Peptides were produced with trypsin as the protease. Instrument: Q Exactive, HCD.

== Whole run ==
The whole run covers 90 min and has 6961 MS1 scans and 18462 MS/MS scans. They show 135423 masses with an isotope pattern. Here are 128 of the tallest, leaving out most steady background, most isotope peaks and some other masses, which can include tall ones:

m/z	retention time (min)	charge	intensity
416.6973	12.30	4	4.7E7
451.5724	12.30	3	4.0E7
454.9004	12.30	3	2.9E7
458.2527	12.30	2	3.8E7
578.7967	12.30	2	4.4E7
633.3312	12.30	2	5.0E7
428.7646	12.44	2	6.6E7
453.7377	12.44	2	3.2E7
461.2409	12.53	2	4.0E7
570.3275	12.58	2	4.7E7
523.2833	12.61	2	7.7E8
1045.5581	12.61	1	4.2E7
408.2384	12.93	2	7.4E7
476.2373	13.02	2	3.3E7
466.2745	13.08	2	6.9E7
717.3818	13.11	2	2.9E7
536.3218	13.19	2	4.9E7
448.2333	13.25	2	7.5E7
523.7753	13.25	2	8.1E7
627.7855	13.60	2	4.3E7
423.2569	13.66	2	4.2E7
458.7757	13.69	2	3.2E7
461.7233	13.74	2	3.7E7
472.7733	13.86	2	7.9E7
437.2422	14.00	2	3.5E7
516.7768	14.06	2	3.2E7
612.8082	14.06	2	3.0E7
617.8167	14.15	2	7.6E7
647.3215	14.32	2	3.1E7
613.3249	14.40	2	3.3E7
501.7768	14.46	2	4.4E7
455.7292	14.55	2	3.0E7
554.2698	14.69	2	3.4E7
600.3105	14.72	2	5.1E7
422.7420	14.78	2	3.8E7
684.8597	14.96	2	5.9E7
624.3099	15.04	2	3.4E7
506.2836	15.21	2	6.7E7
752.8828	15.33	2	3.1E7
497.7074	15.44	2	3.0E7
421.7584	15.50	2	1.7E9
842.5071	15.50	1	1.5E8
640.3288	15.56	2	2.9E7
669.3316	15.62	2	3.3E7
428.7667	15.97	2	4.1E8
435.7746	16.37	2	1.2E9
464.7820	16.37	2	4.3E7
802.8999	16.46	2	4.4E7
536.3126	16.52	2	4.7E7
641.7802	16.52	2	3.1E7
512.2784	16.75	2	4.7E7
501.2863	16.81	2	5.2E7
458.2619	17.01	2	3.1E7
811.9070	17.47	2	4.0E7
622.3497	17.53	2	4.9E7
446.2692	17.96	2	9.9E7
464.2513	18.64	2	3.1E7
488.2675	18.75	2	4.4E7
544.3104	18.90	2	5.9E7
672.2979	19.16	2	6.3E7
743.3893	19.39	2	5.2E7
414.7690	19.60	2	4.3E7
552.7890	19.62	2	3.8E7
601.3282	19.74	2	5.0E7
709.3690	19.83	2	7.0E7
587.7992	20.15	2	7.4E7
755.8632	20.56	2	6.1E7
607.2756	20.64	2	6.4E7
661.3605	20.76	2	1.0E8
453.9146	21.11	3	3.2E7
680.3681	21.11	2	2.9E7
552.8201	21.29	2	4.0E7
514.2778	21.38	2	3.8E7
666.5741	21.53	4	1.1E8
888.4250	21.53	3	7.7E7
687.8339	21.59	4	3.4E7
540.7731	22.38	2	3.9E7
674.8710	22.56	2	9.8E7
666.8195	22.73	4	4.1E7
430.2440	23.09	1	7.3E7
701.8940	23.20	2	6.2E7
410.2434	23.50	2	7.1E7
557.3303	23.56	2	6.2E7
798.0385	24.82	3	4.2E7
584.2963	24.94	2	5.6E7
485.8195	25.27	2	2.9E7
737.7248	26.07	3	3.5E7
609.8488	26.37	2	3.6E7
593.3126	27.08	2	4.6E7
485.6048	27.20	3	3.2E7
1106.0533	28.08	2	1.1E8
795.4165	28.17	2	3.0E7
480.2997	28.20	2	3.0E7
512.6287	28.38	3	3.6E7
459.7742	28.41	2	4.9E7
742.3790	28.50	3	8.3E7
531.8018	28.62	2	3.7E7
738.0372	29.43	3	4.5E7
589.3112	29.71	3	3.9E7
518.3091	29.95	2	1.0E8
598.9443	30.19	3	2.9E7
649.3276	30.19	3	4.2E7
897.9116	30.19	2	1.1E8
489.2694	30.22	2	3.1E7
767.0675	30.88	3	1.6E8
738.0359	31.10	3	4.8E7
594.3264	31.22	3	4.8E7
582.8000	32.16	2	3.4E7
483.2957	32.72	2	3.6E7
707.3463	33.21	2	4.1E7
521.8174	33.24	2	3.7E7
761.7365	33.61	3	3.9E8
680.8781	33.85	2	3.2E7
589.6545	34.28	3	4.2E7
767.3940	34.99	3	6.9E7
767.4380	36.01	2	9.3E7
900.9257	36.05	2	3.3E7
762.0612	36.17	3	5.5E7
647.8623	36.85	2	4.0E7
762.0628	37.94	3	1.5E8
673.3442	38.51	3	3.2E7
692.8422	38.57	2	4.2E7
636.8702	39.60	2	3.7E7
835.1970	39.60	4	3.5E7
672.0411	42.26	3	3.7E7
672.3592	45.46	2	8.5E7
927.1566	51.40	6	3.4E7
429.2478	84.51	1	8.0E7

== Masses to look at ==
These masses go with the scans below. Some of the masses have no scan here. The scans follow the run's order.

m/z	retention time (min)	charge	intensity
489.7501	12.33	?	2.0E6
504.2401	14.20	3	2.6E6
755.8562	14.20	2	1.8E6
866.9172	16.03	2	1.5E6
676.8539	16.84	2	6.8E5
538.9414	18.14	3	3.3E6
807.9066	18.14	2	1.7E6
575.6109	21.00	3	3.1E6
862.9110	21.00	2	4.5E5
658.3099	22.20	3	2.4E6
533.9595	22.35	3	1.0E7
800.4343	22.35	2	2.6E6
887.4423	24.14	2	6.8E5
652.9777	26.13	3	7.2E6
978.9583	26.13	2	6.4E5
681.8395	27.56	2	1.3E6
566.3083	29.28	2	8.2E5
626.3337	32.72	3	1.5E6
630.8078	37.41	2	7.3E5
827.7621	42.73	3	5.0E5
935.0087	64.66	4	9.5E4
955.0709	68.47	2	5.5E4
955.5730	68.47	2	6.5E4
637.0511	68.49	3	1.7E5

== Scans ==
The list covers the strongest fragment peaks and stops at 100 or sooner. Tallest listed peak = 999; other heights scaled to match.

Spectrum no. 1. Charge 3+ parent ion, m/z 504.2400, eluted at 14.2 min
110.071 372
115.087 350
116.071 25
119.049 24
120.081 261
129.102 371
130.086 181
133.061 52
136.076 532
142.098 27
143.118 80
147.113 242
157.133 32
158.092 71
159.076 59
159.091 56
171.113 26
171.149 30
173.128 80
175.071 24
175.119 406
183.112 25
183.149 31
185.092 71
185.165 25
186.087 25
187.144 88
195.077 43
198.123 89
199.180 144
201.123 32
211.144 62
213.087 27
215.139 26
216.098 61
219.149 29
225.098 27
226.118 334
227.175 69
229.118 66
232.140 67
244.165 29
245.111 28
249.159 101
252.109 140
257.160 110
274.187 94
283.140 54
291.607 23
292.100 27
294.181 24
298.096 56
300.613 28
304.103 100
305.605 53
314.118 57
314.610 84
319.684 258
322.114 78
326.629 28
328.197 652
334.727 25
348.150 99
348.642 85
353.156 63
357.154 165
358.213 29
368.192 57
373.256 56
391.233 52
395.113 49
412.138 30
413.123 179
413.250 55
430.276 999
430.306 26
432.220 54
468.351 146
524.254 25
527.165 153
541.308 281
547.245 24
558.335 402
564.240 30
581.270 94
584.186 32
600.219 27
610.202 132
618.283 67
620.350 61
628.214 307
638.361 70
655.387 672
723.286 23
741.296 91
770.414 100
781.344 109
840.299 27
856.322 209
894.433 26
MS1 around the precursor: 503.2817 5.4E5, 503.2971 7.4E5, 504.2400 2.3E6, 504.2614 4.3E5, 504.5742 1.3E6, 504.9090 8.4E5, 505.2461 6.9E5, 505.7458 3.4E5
Fragment annotation: 175.119 y1 +R, 274.187 y2 +V, 373.256 y3 +V, 430.276 y4 +G, 558.335 y5 +Q, 655.387 y6 +P, 328.197 y6^2, 770.414 y7 +D, 413.123 b3 +DC(cam)H, 527.165 b4 +N, 628.214 b5 +T, 314.610 b5^2, 741.296 b6 +L, 856.322 b7 +D, 158.092 y1-NH3, 257.160 y2-NH3, 413.250 y4-NH3, 541.308 y5-NH3, 638.361 y6-NH3, 319.684 y6-NH3^2, 395.113 b3-H2O, 610.202 b5-H2O, 305.605 b5-H2O^2, 723.286 b6-H2O, 600.219 a5, 185.092 internal DP-CO, 186.087 internal QG, 187.144 internal TL-CO, 198.123 internal PQ-CO, 201.123 internal LD-CO, 213.087 internal DP, 215.139 internal TL, 216.098 internal NT, 226.118 internal PQ, 229.118 internal LD, 252.109 internal HN, 283.140 internal PQG, 298.096 internal C(cam)H, 353.156 internal HNT, 412.138 internal C(cam)HN, 110.071 Imm-H
Top hit: DC(cam)HNTLDPQGVVR (0.99)

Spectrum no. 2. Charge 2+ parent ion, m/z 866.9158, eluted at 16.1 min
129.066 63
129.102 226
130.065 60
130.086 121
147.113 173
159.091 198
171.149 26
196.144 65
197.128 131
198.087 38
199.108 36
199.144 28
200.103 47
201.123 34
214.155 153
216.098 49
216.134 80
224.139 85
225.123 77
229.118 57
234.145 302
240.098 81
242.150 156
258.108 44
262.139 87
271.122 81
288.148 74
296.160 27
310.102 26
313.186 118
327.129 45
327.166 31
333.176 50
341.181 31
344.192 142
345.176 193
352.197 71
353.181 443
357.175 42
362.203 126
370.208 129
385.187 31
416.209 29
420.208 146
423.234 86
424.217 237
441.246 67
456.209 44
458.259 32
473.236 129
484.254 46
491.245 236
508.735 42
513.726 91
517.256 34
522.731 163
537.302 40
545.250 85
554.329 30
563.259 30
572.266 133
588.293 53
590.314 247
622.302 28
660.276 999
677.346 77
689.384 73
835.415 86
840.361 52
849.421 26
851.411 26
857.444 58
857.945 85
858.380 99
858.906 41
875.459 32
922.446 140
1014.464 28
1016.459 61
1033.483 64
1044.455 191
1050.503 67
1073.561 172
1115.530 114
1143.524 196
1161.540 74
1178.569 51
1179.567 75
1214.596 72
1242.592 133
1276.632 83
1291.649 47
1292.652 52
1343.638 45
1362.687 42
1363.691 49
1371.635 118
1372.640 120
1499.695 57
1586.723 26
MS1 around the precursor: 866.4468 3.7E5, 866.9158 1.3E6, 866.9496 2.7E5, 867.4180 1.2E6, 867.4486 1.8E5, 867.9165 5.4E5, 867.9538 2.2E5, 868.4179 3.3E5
Fragment annotation: 147.113 y1 +K, 234.145 y2 +S, 362.203 y3 +Q, 491.245 y4 +E, 590.314 y5 +V, 689.384 y6 +V, 875.459 y7 +W, 1073.561 y9 +PT, 288.148 b2 +MR, 416.209 b3 +Q, 545.250 b4 +E, 660.276 b5 +D, 858.380 b7 +PT, 1044.455 b8 +W, 522.731 b8^2, 1143.524 b9 +V, 572.266 b9^2, 1242.592 b10 +V, 1371.635 b11 +E, 1499.695 b12 +Q, 1586.723 b13 +S, 129.102 y1-H2O, 130.086 y1-NH3, 216.134 y2-H2O, 344.192 y3-H2O, 345.176 y3-NH3, 473.236 y4-H2O, 857.444 y7-H2O, 271.122 b2-NH3, 840.361 b7-H2O, 513.726 b8-H2O^2, 563.259 b9-H2O^2, 517.256 a4, 1016.459 a8, 1115.530 a9, 1214.596 a10, 1343.638 a11, 171.149 internal VV-CO, 198.087 internal QS-H2O, 199.108 internal PT, 199.144 internal VV, 201.123 internal VE-CO, 216.098 internal QS, 229.118 internal VE, 240.098 internal QE-H2O, 258.108 internal QE, 357.175 internal VEQ, 385.187 internal PTW, 484.254 internal PTWV, 159.091 Imm-W, 1372.640 b11+i
Top hit: MRQEDPTWVVEQSK (0.90)
Looks chimeric with: QLQALQQSGTSGLSADK/2 at m/z 866.45, with 242.150 b2, 262.139 y2, 333.176 y3, 370.208 b3, 420.208 y4, 441.246 b4, 554.329 b5, 677.346 y7, 835.415 y9, 922.446 y10, 1050.503 y11, 1178.569 y12, 1291.649 y13, 1362.687 y14

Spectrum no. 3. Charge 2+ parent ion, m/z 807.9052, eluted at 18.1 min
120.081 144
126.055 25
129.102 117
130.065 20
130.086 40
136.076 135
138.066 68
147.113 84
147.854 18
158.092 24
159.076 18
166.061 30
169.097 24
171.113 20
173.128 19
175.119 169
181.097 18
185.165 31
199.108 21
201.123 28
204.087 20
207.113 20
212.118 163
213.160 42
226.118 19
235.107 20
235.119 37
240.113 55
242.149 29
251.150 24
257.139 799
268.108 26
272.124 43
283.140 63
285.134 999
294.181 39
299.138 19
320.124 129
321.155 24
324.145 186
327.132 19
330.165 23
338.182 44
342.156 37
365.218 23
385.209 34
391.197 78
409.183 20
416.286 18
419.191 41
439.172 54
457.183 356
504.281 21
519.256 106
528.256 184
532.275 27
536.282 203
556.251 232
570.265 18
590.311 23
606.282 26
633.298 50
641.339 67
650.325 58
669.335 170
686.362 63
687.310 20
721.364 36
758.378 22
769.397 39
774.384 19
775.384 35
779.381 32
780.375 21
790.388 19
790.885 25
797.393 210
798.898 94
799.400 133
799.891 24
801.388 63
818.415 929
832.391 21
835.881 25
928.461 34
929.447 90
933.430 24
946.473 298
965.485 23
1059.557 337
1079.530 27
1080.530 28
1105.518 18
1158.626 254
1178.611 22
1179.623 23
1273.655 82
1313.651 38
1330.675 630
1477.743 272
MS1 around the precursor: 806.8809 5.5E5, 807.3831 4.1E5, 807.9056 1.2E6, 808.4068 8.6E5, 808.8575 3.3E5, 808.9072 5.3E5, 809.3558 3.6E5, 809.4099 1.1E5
Fragment annotation: 175.119 y1 +R, 338.182 y2 +Y, 536.282 y4 +PT, 650.325 y5 +N, 721.364 y6 +A, 818.415 y7 +P, 946.473 y8 +Q, 1059.557 y9 +L, 1158.626 y10 +V, 1273.655 y11 +D, 1330.675 y12 +G, 1477.743 y13 +F, 285.134 b2 +HF, 342.156 b3 +G, 457.183 b4 +D, 556.251 b5 +V, 669.335 b6 +L, 797.393 b7 +Q, 965.485 b9 +PA, 1079.530 b10 +N, 158.092 y1-NH3, 321.155 y2-NH3, 519.256 y4-NH3, 633.298 y5-NH3, 801.388 y7-NH3, 928.461 y8-H2O, 929.447 y8-NH3, 1313.651 y12-NH3, 324.145 b3-H2O, 439.172 b4-H2O, 779.381 b7-H2O, 257.139 a2, 528.256 a5, 641.339 a6, 769.397 a7, 798.898 precursor-H2O^2, 169.097 internal PA, 171.113 internal PT-CO, 181.097 internal PT-H2O, 185.165 internal VL-CO, 199.108 internal PT, 213.160 internal VL, 226.118 internal QP, 242.149 internal LQ, 272.124 internal GDV, 283.140 internal PAN, 320.124 internal FGD, 385.209 internal GDVL, 419.191 internal FGDV, 120.081 Imm-F, 136.076 Imm-Y, 799.400 precursor-H2O^2+i, 1080.530 b10+i
Top hit: HFGDVLQPANPTYR (0.99)

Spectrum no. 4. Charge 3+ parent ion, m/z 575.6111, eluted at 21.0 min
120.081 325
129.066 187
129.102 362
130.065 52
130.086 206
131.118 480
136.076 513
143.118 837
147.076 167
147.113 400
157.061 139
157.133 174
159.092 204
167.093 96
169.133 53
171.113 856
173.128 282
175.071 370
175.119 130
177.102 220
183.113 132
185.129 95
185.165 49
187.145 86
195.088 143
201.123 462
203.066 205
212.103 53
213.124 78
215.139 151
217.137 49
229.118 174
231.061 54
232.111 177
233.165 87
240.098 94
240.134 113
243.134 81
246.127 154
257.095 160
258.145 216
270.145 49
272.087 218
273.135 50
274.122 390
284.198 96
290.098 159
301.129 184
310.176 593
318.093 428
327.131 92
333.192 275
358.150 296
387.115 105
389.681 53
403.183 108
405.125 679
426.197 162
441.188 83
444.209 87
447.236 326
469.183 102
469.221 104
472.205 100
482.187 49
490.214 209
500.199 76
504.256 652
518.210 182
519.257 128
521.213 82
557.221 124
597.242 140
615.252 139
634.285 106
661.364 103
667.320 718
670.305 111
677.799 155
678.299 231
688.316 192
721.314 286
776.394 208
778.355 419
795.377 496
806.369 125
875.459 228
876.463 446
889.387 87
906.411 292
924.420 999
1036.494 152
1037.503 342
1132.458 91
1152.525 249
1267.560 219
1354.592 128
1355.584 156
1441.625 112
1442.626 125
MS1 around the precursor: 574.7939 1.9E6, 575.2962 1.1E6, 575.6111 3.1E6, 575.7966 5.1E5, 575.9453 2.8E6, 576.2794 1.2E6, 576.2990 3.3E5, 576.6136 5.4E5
Fragment annotation: 147.113 y1 +K, 310.176 y2 +Y, 447.236 y3 +H, 504.256 y4 +G, 667.320 y5 +Y, 795.377 y6 +Q, 924.420 y7 +E, 1037.503 y8 +I, 519.257 y8^2, 1152.525 y9 +D, 1267.560 y10 +D, 634.285 y10^2, 1354.592 y11 +S, 677.799 y11^2, 1441.625 y12 +S, 721.314 y12^2, 806.369 y14^2 +GL, 171.113 b2 +LG, 284.198 b3 +L, 688.316 b7, 129.102 y1-H2O, 130.086 y1-NH3, 147.076 y2-NH3^2, 778.355 y6-NH3, 389.681 y6-NH3^2, 906.411 y7-H2O, 670.305 b7-H2O, 143.118 a2, 157.061 internal SS-H2O, 167.093 internal GH-CO, 173.128 internal LS-CO, 175.071 internal SS, 183.113 internal LS-H2O, 195.088 internal GH, 201.123 internal LS, 203.066 internal SD, 215.139 internal IE-CO, 229.118 internal DI, 231.061 internal DD, 240.134 internal GLS-H2O, 243.134 internal IE, 258.145 internal GLS, 272.087 internal SSD-H2O, 273.135 internal HY-CO, 290.098 internal SSD, 301.129 internal HY, 318.093 internal SDD, 358.150 internal YGH, 403.183 internal LSSD, 405.125 internal SSDD, 521.213 internal YGHY, 136.076 Imm-Y, 678.299 y11^2+i, 1355.584 y11+i, 1442.626 y12+i
Top hit: LGLSSDDIEQYGHYK (0.99)

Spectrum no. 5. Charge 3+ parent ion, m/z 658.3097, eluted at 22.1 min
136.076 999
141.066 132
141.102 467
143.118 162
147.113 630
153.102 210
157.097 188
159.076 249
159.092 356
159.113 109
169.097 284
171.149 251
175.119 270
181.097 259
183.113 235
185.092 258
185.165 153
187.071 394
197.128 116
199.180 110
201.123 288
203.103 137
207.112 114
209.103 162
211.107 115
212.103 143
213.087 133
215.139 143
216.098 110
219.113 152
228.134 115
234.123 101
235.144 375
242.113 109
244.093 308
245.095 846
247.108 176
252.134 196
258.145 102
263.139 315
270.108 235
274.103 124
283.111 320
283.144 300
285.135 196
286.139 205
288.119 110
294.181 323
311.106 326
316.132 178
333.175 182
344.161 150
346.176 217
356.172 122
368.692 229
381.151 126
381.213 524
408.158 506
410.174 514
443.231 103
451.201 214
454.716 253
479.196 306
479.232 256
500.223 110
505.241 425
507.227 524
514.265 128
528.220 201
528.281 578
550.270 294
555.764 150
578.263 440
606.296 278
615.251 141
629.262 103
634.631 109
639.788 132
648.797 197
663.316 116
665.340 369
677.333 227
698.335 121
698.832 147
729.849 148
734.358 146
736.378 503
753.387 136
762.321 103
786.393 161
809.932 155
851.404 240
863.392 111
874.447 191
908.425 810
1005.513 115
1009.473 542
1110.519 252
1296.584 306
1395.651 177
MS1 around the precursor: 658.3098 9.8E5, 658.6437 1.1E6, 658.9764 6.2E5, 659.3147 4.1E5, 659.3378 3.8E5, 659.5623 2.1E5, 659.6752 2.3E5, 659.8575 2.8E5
Fragment annotation: 147.113 y1 +K, 294.181 y2 +F, 381.213 y3 +S, 528.281 y4 +F, 665.340 y5 +H, 333.175 y5^2, 736.378 y6 +A, 368.692 y6^2, 851.404 y7 +D, 908.425 y8 +G, 454.716 y8^2, 1009.473 y9 +T, 505.241 y9^2, 1110.519 y10 +T, 555.764 y10^2, 1296.584 y12 +GE, 648.797 y12^2, 1395.651 y13 +V, 698.335 y13^2, 634.631 y17^3, 169.097 b2 +AP, 316.132 b3 +M(ox), 479.196 b4 +Y, 578.263 b5 +V, 677.333 b6 +V, 734.358 b7 +G, 863.392 b8 +E, 639.788 y12-H2O^2, 252.134 b3-CH4SO, 514.265 b5-CH4SO, 141.102 a2, 451.201 a4, 550.270 a5, 141.066 internal TG-H2O, 157.097 internal VG, 159.076 internal TG, 185.092 internal TT-H2O, 187.071 internal GE, 203.103 internal TT, 209.103 internal AH, 235.144 internal YV-CO, 244.093 internal GDA, 245.095 internal PM(ox), 263.139 internal YV, 270.108 internal GET-H2O, 274.103 internal TGD, 283.111 internal M(ox)Y-CO, 285.135 internal HF, 286.139 internal VGE, 288.119 internal GET, 311.106 internal M(ox)Y, 356.172 internal AHF, 381.151 internal GDAH, 408.158 internal PM(ox)Y, 410.174 internal M(ox)YV, 507.227 internal PM(ox)YV, 606.296 internal PM(ox)YVV, 663.316 internal PM(ox)YVVG, 136.076 Imm-Y, 698.832 y13^2+i
Top hit: APM(ox)YVVGETTGDAHFSFK (0.98)

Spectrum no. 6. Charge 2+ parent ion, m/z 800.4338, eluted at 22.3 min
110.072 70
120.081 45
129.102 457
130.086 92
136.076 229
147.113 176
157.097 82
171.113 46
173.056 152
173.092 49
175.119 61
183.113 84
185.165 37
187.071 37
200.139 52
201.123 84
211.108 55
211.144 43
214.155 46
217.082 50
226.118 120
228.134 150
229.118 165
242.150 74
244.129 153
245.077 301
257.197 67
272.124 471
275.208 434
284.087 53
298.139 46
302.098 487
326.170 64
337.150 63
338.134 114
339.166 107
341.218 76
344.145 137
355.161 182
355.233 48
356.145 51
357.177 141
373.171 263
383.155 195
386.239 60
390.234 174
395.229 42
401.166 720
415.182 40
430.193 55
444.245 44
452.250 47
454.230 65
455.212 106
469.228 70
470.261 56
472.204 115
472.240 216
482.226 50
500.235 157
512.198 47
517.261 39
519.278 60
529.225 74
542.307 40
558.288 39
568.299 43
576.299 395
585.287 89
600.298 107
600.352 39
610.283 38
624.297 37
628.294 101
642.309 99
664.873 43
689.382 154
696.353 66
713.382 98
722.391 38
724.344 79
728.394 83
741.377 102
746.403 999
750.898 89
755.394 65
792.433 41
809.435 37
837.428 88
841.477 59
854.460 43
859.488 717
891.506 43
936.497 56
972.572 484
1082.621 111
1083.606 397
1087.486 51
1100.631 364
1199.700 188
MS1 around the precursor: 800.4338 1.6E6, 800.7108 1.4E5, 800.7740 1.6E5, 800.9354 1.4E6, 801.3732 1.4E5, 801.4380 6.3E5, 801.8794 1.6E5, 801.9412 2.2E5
Fragment annotation: 147.113 y1 +K, 275.208 y2 +K, 390.234 y3 +D, 519.278 y4 +E, 576.299 y5 +G, 689.382 y6 +L, 746.403 y7 +G, 859.488 y8 +L, 972.572 y9 +L, 1100.631 y10 +Q, 1199.700 y11 +V, 600.352 y11^2, 664.873 y12^2 +E, 722.391 y13^2 +D, 750.898 y14^2 +G, 157.097 b2 +VG, 272.124 b3 +D, 401.166 b4 +E, 500.235 b5 +V, 628.294 b6 +Q, 741.377 b7 +L, 854.460 b8 +L, 130.086 y1-NH3, 257.197 y2-H2O, 558.288 y5-H2O, 728.394 y7-H2O, 841.477 y8-H2O, 1082.621 y10-H2O, 1083.606 y10-NH3, 542.307 y10-NH3^2, 713.382 y13-H2O^2, 383.155 b4-H2O, 482.226 b5-H2O, 610.283 b6-H2O, 724.344 b7-NH3, 837.428 b8-NH3, 129.102 a2, 244.129 a3, 373.171 a4, 472.240 a5, 600.298 a6, 171.113 internal LG, 173.056 internal GD, 187.071 internal GE, 200.139 internal VQ-CO, 201.123 internal EV-CO, 211.108 internal EV-H2O, 214.155 internal QL-CO, 217.082 internal DE-CO, 228.134 internal VQ, 229.118 internal EV, 242.150 internal QL, 245.077 internal DE, 284.087 internal GDE-H2O, 302.098 internal GDE, 339.166 internal EVQ-H2O, 341.218 internal VQL, 344.145 internal DEV, 355.233 internal QLL, 357.177 internal EVQ, 415.182 internal LGED, 430.193 internal GEDK, 470.261 internal EVQL, 472.204 internal DEVQ
Top hit: VGDEVQLLGLGEDKK (0.99)

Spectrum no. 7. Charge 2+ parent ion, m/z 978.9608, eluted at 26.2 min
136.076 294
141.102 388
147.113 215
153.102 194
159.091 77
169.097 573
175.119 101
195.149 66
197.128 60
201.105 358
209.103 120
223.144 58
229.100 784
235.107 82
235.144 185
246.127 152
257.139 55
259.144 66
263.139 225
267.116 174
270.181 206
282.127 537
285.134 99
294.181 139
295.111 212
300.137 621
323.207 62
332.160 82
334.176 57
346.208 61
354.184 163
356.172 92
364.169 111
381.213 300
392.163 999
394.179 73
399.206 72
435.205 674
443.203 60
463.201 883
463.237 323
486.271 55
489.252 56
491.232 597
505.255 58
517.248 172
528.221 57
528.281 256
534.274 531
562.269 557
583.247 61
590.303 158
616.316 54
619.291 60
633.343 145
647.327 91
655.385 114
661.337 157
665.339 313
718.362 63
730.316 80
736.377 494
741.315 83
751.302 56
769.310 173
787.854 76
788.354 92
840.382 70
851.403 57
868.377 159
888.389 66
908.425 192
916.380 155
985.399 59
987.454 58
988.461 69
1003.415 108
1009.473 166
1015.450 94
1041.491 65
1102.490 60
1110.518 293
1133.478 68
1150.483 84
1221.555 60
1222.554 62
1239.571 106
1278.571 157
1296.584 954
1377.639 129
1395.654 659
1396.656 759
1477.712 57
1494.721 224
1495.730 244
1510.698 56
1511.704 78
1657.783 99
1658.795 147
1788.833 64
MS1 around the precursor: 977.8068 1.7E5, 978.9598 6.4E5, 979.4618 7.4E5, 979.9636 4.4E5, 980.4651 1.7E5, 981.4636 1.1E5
Compared with scan 5, the neutral mass is about 16.00 Da lighter. Recurring here: that scan's y5, y6, y7, y8, y9, y10, y12 and y13. Shifted by that mass: scan 5's b3 to 300.137, b4 to 463.201, b5 to 562.269, b6 to 661.337, b7 to 718.362.
Fragment annotation: 147.113 y1 +K, 294.181 y2 +F, 381.213 y3 +S, 528.281 y4 +F, 665.339 y5 +H, 736.377 y6 +A, 851.403 y7 +D, 908.425 y8 +G, 1009.473 y9 +T, 1110.518 y10 +T, 1239.571 y11 +E, 1296.584 y12 +G, 1395.654 y13 +V, 1494.721 y14 +V, 1657.783 y15 +Y, 1788.833 y16 +M, 169.097 b2 +AP, 300.137 b3 +M, 463.201 b4 +Y, 562.269 b5 +V, 661.337 b6 +V, 718.362 b7 +G, 1221.555 b12, 647.327 y5-H2O, 1278.571 y12-H2O, 1377.639 y13-H2O, 282.127 b3-H2O, 141.102 a2, 435.205 a4, 534.274 a5, 633.343 a6, 201.105 internal PM-CO, 209.103 internal AH, 229.100 internal PM, 235.107 internal FS, 235.144 internal YV-CO, 257.139 internal HF-CO, 263.139 internal YV, 267.116 internal MY-CO, 285.134 internal HF, 295.111 internal MY, 356.172 internal AHF, 392.163 internal PMY, 394.179 internal MYV, 443.203 internal AHFS, 491.232 internal PMYV, 590.303 internal PMYVV, 136.076 Imm-Y, 1222.554 b12+i, 1396.656 y13+i, 1495.730 y14+i, 1658.795 y15+i
Top hit: APMYVVGETTGDAHFSFK (0.99)

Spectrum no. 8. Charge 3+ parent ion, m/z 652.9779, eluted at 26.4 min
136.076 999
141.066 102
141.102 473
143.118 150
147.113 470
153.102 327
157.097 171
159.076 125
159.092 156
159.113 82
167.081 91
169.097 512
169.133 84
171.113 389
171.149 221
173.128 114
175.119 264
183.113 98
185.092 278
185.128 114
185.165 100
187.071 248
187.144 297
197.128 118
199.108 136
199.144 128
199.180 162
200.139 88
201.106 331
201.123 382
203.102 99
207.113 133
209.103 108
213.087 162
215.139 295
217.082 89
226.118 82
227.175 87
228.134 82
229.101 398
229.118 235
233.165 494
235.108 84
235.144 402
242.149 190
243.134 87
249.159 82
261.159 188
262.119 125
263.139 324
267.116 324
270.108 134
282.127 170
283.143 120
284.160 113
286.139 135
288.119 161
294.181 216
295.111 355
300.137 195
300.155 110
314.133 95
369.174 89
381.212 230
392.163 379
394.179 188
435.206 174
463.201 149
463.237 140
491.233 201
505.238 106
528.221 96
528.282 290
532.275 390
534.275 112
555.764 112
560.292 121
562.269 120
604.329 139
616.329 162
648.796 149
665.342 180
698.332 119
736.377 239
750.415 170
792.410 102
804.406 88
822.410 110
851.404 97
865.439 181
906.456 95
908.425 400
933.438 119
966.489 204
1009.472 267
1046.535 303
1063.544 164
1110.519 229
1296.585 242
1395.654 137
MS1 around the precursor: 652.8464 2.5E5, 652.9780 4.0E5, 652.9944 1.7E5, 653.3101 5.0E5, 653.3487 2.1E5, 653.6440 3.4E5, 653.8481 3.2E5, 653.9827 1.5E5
The same neutral mass as scan 7, at another charge and at about the same time. Recurring here: that scan's y5, y6, y7, y8, y9, y10, y12 and y13.
Fragment annotation: 147.113 y1 +K, 294.181 y2 +F, 381.212 y3 +S, 528.282 y4 +F, 665.342 y5 +H, 736.377 y6 +A, 851.404 y7 +D, 908.425 y8 +G, 1009.472 y9 +T, 505.238 y9^2, 1110.519 y10 +T, 555.764 y10^2, 1296.585 y12 +GE, 648.796 y12^2, 1395.654 y13 +V, 698.332 y13^2, 169.097 b2 +AP, 300.137 b3 +M, 463.201 b4 +Y, 562.269 b5 +V, 282.127 b3-H2O, 141.102 a2, 435.206 a4, 534.275 a5, 270.108 internal GET-H2O, 286.139 internal VGE, 288.119 internal GET, 392.163 internal PMY, 394.179 internal MYV, 491.233 internal PMYV, 136.076 Imm-Y
Top hit: APMYVVGETTGDAHFSFK (0.99)

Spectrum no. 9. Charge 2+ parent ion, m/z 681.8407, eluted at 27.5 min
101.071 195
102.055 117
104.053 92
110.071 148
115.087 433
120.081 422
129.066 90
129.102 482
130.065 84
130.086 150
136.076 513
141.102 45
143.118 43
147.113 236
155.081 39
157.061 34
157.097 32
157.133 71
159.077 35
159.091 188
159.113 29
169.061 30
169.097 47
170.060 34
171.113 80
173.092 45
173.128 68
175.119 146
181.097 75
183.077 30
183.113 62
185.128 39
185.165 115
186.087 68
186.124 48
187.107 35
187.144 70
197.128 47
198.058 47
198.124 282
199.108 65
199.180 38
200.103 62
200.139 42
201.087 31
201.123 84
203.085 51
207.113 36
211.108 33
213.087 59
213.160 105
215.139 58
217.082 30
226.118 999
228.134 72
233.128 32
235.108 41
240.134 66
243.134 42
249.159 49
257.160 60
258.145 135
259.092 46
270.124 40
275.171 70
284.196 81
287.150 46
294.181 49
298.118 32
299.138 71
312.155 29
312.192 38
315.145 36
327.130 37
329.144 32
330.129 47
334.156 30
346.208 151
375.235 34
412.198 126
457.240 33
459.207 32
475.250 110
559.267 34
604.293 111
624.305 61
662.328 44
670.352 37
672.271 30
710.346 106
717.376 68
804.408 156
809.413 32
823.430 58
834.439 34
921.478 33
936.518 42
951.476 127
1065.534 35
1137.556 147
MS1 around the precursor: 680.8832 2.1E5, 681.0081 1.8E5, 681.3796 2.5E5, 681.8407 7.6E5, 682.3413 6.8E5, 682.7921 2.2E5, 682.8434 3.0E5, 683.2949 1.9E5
Fragment annotation: 147.113 y1 +K, 275.171 y2 +Q, 346.208 y3 +A, 475.250 y4 +E, 604.293 y5 +E, 717.376 y6 +I, 804.408 y7 +S, 951.476 y8 +F, 1137.556 y9 +W, 226.118 b2 +PQ, 412.198 b3 +W, 559.267 b4 +F, 129.102 y1-H2O, 130.086 y1-NH3, 257.160 y2-H2O, 258.145 y2-NH3, 457.240 y4-H2O, 624.305 y10-H2O^2, 198.124 a2, 329.144 internal EAQ, 330.129 internal EEA, 459.207 internal SIEE, 101.071 Imm-Q, 102.055 Imm-E, 120.081 Imm-F, 159.091 Imm-W
Top hit: PQWFSIEEAQK (0.99)

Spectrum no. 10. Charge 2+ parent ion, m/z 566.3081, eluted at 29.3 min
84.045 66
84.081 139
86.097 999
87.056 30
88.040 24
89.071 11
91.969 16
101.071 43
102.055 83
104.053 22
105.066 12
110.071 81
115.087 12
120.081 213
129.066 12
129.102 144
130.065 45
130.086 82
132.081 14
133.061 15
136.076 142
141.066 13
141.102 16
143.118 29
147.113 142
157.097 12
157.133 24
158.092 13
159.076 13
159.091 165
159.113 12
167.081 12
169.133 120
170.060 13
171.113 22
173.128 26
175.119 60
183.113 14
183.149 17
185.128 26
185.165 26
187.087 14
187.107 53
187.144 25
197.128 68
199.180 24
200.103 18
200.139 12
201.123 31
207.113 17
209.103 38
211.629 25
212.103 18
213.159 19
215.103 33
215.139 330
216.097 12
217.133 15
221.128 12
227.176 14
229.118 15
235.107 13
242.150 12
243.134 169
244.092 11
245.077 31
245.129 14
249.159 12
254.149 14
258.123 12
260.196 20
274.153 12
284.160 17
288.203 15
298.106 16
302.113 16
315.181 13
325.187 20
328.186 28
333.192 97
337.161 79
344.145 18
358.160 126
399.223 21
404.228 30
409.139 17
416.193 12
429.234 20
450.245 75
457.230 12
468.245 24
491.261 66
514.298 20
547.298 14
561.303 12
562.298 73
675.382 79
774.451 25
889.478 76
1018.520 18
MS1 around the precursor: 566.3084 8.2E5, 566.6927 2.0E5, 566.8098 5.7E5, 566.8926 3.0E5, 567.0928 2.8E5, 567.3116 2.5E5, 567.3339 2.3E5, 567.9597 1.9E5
Fragment annotation: 147.113 y1 +K, 333.192 y2 +W, 404.228 y3 +A, 491.261 y4 +S, 562.298 y5 +A, 675.382 y6 +L, 774.451 y7 +V, 889.478 y8 +D, 1018.520 y9 +E, 243.134 b2 +LE, 358.160 b3 +D, 457.230 b4 +V, 129.102 y1-H2O, 130.086 y1-NH3, 315.181 y2-H2O, 215.139 a2, 429.234 a4, 141.066 internal AS-H2O, 157.133 internal LA-CO, 159.076 internal AS, 185.128 internal LA, 185.165 internal VL-CO, 187.107 internal DV-CO, 213.159 internal VL, 215.103 internal DV, 245.077 internal ED, 258.123 internal AW, 328.186 internal DVL, 344.145 internal EDV, 399.223 internal DVLA, 416.193 internal ASAW, 84.045 Imm-E-H2O, 84.081 Imm-K-NH3, 86.097 Imm-L/I, 88.040 Imm-D, 102.055 Imm-E, 159.091 Imm-W
Top hit: LEDVLASAWK (0.99)

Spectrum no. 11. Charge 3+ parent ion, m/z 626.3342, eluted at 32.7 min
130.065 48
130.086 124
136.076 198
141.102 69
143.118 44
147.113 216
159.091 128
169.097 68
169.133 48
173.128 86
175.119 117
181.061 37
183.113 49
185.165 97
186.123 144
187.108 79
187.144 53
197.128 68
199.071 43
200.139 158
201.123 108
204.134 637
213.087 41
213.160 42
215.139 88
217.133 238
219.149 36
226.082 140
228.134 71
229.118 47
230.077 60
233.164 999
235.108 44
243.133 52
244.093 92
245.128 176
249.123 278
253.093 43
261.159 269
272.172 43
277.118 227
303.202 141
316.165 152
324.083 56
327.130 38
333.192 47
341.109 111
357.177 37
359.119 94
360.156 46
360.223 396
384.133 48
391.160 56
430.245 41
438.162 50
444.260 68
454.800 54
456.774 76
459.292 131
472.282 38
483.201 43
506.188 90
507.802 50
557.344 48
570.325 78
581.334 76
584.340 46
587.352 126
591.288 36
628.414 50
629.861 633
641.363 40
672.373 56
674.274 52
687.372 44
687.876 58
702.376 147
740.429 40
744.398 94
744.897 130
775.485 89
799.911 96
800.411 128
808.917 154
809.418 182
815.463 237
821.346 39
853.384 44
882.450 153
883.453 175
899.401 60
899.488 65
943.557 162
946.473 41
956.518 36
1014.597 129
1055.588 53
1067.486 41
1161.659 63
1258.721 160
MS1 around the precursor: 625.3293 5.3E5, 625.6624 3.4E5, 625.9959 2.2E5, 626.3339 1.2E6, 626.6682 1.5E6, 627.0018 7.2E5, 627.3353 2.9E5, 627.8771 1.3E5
Fragment annotation: nothing assigned
Top hit: unknown

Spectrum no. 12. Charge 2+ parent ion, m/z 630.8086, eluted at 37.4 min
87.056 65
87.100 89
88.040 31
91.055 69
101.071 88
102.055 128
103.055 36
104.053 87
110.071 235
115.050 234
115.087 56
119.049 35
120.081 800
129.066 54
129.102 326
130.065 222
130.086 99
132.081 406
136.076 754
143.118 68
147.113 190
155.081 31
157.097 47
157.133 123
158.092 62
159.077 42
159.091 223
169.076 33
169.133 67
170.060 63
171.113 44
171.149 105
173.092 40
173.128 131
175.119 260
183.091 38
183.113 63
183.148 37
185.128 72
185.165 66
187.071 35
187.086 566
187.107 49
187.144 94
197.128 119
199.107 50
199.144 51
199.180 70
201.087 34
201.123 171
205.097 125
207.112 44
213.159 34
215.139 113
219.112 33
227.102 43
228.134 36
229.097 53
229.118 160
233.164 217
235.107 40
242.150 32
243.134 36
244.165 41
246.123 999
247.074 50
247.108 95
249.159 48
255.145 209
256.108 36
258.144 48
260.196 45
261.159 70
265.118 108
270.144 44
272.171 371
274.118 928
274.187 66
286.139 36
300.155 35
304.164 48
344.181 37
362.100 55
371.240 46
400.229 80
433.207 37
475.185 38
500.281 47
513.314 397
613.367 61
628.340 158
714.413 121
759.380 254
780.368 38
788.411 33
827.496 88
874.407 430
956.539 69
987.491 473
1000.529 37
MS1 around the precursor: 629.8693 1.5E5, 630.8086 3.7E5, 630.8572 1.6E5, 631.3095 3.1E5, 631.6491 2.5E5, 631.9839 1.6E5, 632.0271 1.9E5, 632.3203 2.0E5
Fragment annotation: 175.119 y1 +R, 272.171 y2 +P, 400.229 y3 +Q, 513.314 y4 +L, 628.340 y5 +D, 759.380 y6 +M, 874.407 y7 +D, 987.491 y8 +L, 274.118 b2 +SW, 158.092 y1-NH3, 255.145 y2-NH3, 256.108 b2-H2O, 246.123 a2, 362.100 internal DMD, 475.185 internal LDMD, 88.040 Imm-D, 101.071 Imm-Q, 104.053 Imm-M, 159.091 Imm-W
Top hit: SWLDMDLQPR (0.99)

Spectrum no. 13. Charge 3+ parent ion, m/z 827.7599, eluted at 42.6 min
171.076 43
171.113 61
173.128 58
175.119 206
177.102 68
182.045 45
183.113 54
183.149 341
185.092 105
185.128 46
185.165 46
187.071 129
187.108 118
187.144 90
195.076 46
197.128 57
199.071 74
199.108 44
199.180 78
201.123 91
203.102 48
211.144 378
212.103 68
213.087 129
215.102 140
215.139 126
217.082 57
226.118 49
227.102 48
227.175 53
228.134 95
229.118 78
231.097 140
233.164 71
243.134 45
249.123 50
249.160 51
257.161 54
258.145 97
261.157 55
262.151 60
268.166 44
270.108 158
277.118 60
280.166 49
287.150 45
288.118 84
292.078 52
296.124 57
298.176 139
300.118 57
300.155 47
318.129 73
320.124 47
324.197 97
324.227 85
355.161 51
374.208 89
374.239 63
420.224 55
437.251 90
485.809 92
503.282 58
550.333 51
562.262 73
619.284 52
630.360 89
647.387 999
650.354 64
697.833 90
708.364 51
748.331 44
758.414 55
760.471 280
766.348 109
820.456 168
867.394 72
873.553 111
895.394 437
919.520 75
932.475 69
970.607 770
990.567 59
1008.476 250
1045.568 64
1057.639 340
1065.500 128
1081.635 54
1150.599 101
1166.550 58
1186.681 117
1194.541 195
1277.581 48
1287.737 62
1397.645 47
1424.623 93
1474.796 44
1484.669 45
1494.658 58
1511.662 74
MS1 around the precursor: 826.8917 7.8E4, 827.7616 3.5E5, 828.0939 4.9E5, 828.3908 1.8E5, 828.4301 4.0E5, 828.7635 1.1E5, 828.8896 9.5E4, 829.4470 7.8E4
Fragment annotation: 175.119 y1 +R, 437.251 y3 +YV, 550.333 y4 +L, 647.387 y5 +P, 324.197 y5^2, 760.471 y6 +I, 873.553 y7 +I, 970.607 y8 +P, 485.809 y8^2, 1057.639 y9 +S, 1186.681 y10 +E, 1287.737 y11 +T, 562.262 b4, 619.284 b5 +G, 766.348 b6 +F, 895.394 b7 +E, 1008.476 b8 +I, 1065.500 b9 +G, 1194.541 b10 +E, 1424.623 b12 +TE, 1511.662 b13 +S, 257.161 y2-NH3, 420.224 y3-NH3, 630.360 y5-NH3, 287.150 b2-NH3, 1277.581 b11-H2O, 867.394 a7, 1166.550 a10, 171.113 internal IG, 183.149 internal PI-CO, 185.092 internal SP, 187.071 internal EG, 199.071 internal ES-H2O, 199.180 internal II-CO, 203.102 internal ET-CO, 211.144 internal PI, 213.087 internal ET-H2O, 215.139 internal EI-CO, 217.082 internal ES, 227.175 internal II, 231.097 internal ET, 243.134 internal EI, 249.123 internal FE-CO, 270.108 internal GET-H2O, 277.118 internal FE, 280.166 internal SPI-H2O, 288.118 internal GET, 298.176 internal SPI, 300.118 internal TES-H2O, 300.155 internal EIG, 318.129 internal TES, 324.227 internal PII, 374.208 internal PLY
Top hit: FREEGFEIGETESPIIPLYVR (0.99)

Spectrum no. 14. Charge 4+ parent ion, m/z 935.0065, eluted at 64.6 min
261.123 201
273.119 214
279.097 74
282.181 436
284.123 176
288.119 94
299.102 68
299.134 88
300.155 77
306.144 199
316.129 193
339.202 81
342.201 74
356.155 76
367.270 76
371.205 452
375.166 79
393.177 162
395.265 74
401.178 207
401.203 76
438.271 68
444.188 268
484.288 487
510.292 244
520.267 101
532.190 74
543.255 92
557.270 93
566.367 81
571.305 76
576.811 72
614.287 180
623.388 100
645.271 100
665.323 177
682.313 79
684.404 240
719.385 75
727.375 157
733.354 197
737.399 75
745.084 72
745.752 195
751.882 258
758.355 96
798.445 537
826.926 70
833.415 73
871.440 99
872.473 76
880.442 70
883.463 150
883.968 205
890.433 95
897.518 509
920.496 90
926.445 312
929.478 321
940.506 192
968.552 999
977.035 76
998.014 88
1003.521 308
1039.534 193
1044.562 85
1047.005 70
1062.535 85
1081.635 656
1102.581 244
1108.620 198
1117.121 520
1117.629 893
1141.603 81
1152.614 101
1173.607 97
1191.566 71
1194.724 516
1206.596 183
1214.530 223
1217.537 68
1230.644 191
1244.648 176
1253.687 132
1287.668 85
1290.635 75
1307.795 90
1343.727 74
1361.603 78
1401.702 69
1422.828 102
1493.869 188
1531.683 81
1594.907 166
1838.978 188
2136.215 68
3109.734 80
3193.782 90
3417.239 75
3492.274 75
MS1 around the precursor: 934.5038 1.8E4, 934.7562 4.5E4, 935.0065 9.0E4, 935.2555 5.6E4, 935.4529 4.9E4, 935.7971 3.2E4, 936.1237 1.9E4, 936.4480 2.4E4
Fragment annotation: 371.205 y3 +HSK, 484.288 y4 +I, 684.404 y6 +SI, 798.445 y7 +N, 897.518 y8 +V, 968.552 y9 +A, 929.478 y17^2, 883.968 b19^2, 940.506 b20^2 +I, 998.014 b21^2 +D, 1141.603 b24^2 +DTA, 719.385 y13-H2O^2, 273.119 internal GNT, 282.181 internal PAL, 288.119 internal DTA, 300.155 internal ADI, 339.202 internal PALG, 342.201 internal IID, 401.203 internal TADI, 438.271 internal PALGV
Top hit: AYSSGKPALGVGPGNTPVIIDDTADIKMAVNSIIHSK (0.90)

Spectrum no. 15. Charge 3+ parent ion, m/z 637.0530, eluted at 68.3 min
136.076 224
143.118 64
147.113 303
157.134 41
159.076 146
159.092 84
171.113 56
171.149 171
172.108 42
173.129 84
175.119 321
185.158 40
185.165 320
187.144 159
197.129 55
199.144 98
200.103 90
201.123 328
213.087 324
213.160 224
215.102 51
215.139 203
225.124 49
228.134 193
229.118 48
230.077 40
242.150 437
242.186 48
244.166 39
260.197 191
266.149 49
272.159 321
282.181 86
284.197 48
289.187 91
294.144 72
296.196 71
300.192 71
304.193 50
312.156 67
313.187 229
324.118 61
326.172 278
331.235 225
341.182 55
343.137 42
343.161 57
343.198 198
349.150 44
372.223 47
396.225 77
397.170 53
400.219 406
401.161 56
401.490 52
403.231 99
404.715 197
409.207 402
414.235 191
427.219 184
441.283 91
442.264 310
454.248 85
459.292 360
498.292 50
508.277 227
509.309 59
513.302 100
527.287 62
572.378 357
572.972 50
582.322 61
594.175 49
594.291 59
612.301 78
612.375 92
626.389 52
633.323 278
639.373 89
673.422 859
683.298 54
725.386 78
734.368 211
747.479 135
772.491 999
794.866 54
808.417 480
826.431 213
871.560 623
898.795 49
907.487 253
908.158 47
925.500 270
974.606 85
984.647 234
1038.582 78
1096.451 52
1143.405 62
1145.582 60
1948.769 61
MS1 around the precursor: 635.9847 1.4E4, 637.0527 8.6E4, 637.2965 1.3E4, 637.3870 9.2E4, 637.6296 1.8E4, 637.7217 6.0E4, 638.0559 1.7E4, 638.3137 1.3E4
Fragment annotation: 147.113 y1 +K, 260.197 y2 +L, 331.235 y3 +A, 459.292 y4 +Q, 572.378 y5 +L, 673.422 y6 +T, 772.491 y7 +V, 871.560 y8 +V, 984.647 y9 +L, 159.076 b2 +TG, 272.159 b3 +L, 400.219 b4 +Q, 612.301 b6 +PD, 725.386 b7 +L, 826.431 b8 +T, 925.500 b9 +V, 1038.582 b10 +L, 242.186 y2-H2O, 441.283 y4-H2O, 442.264 y4-NH3, 594.291 b6-H2O, 808.417 b8-H2O, 907.487 b9-H2O, 244.166 a3, 372.223 a4, 143.118 internal GL-CO, 171.113 internal GL, 171.149 internal VV-CO, 172.108 internal QA-CO, 173.129 internal TV-CO, 185.165 internal VL-CO, 187.144 internal LT-CO, 197.129 internal LT-H2O, 199.144 internal VV, 200.103 internal QA, 201.123 internal TV, 213.087 internal PD, 213.160 internal VL, 215.139 internal LT, 229.118 internal DL, 242.150 internal LQ, 282.181 internal VVT-H2O, 300.192 internal VVT, 313.187 internal LQA, 326.172 internal PDL, 343.198 internal TLQ, 396.225 internal GLQP, 414.235 internal TLQA, 427.219 internal PDLT, 639.373 internal PDLTVL
Top hit: TGLQPDLTVLVVTLQALK (0.99)

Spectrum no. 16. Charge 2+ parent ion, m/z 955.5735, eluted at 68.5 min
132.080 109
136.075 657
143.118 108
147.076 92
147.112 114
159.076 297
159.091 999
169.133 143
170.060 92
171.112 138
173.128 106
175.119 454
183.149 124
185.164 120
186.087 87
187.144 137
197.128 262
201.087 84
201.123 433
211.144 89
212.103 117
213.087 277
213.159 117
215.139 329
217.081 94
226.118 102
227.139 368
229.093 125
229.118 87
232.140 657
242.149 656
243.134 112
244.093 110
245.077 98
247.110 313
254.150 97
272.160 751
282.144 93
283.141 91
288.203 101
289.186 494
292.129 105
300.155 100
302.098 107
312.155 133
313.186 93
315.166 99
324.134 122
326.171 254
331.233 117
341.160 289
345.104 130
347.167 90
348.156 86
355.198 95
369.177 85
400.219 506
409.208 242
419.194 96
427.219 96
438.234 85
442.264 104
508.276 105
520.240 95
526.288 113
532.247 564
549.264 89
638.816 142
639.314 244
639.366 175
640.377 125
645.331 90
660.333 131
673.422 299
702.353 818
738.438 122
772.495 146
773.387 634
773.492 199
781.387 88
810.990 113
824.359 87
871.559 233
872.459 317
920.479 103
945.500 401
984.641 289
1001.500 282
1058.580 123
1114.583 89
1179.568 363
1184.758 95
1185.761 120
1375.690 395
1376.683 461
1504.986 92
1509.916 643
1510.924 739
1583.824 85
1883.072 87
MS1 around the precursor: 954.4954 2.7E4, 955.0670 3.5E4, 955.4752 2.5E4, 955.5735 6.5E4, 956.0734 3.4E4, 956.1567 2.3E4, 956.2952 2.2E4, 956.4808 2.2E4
Fragment annotation: 147.112 y1 +K, 331.233 y3 +AL, 673.422 y6 +TLQ, 772.495 y7 +V, 871.559 y8 +V, 984.641 y9 +L, 1184.758 y11 +TV, 1509.916 y14 +PDL, 159.076 b2 +TG, 272.160 b3 +L, 400.219 b4 +Q, 442.264 y4-NH3, 254.150 b3-H2O, 773.492 y7+i, 1185.761 y11+i, 1510.924 y14+i
Top hit: TGLQPDLTVLVVTLQALK with an M+1 precursor (0.99)

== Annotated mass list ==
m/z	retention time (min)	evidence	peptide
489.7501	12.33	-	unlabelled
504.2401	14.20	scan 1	DC(cam)HNTLDPQGVVR
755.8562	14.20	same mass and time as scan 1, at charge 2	DC(cam)HNTLDPQGVVR
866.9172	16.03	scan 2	MRQEDPTWVVEQSK
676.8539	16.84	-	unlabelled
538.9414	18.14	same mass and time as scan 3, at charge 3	HFGDVLQPANPTYR
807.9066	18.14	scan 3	HFGDVLQPANPTYR
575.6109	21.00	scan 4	LGLSSDDIEQYGHYK
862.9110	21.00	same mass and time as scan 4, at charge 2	LGLSSDDIEQYGHYK
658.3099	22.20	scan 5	APM(ox)YVVGETTGDAHFSFK
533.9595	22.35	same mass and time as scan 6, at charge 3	VGDEVQLLGLGEDKK
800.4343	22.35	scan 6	VGDEVQLLGLGEDKK
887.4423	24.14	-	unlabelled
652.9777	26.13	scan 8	APMYVVGETTGDAHFSFK
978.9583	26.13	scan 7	APMYVVGETTGDAHFSFK
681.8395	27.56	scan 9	PQWFSIEEAQK
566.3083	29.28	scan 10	LEDVLASAWK
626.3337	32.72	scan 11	unlabelled
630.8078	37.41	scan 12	SWLDMDLQPR
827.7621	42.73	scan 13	FREEGFEIGETESPIIPLYVR
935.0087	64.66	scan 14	AYSSGKPALGVGPGNTPVIIDDTADIKMAVNSIIHSK
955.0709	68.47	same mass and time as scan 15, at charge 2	TGLQPDLTVLVVTLQALK
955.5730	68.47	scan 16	TGLQPDLTVLVVTLQALK with an M+1 precursor
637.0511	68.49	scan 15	TGLQPDLTVLVVTLQALK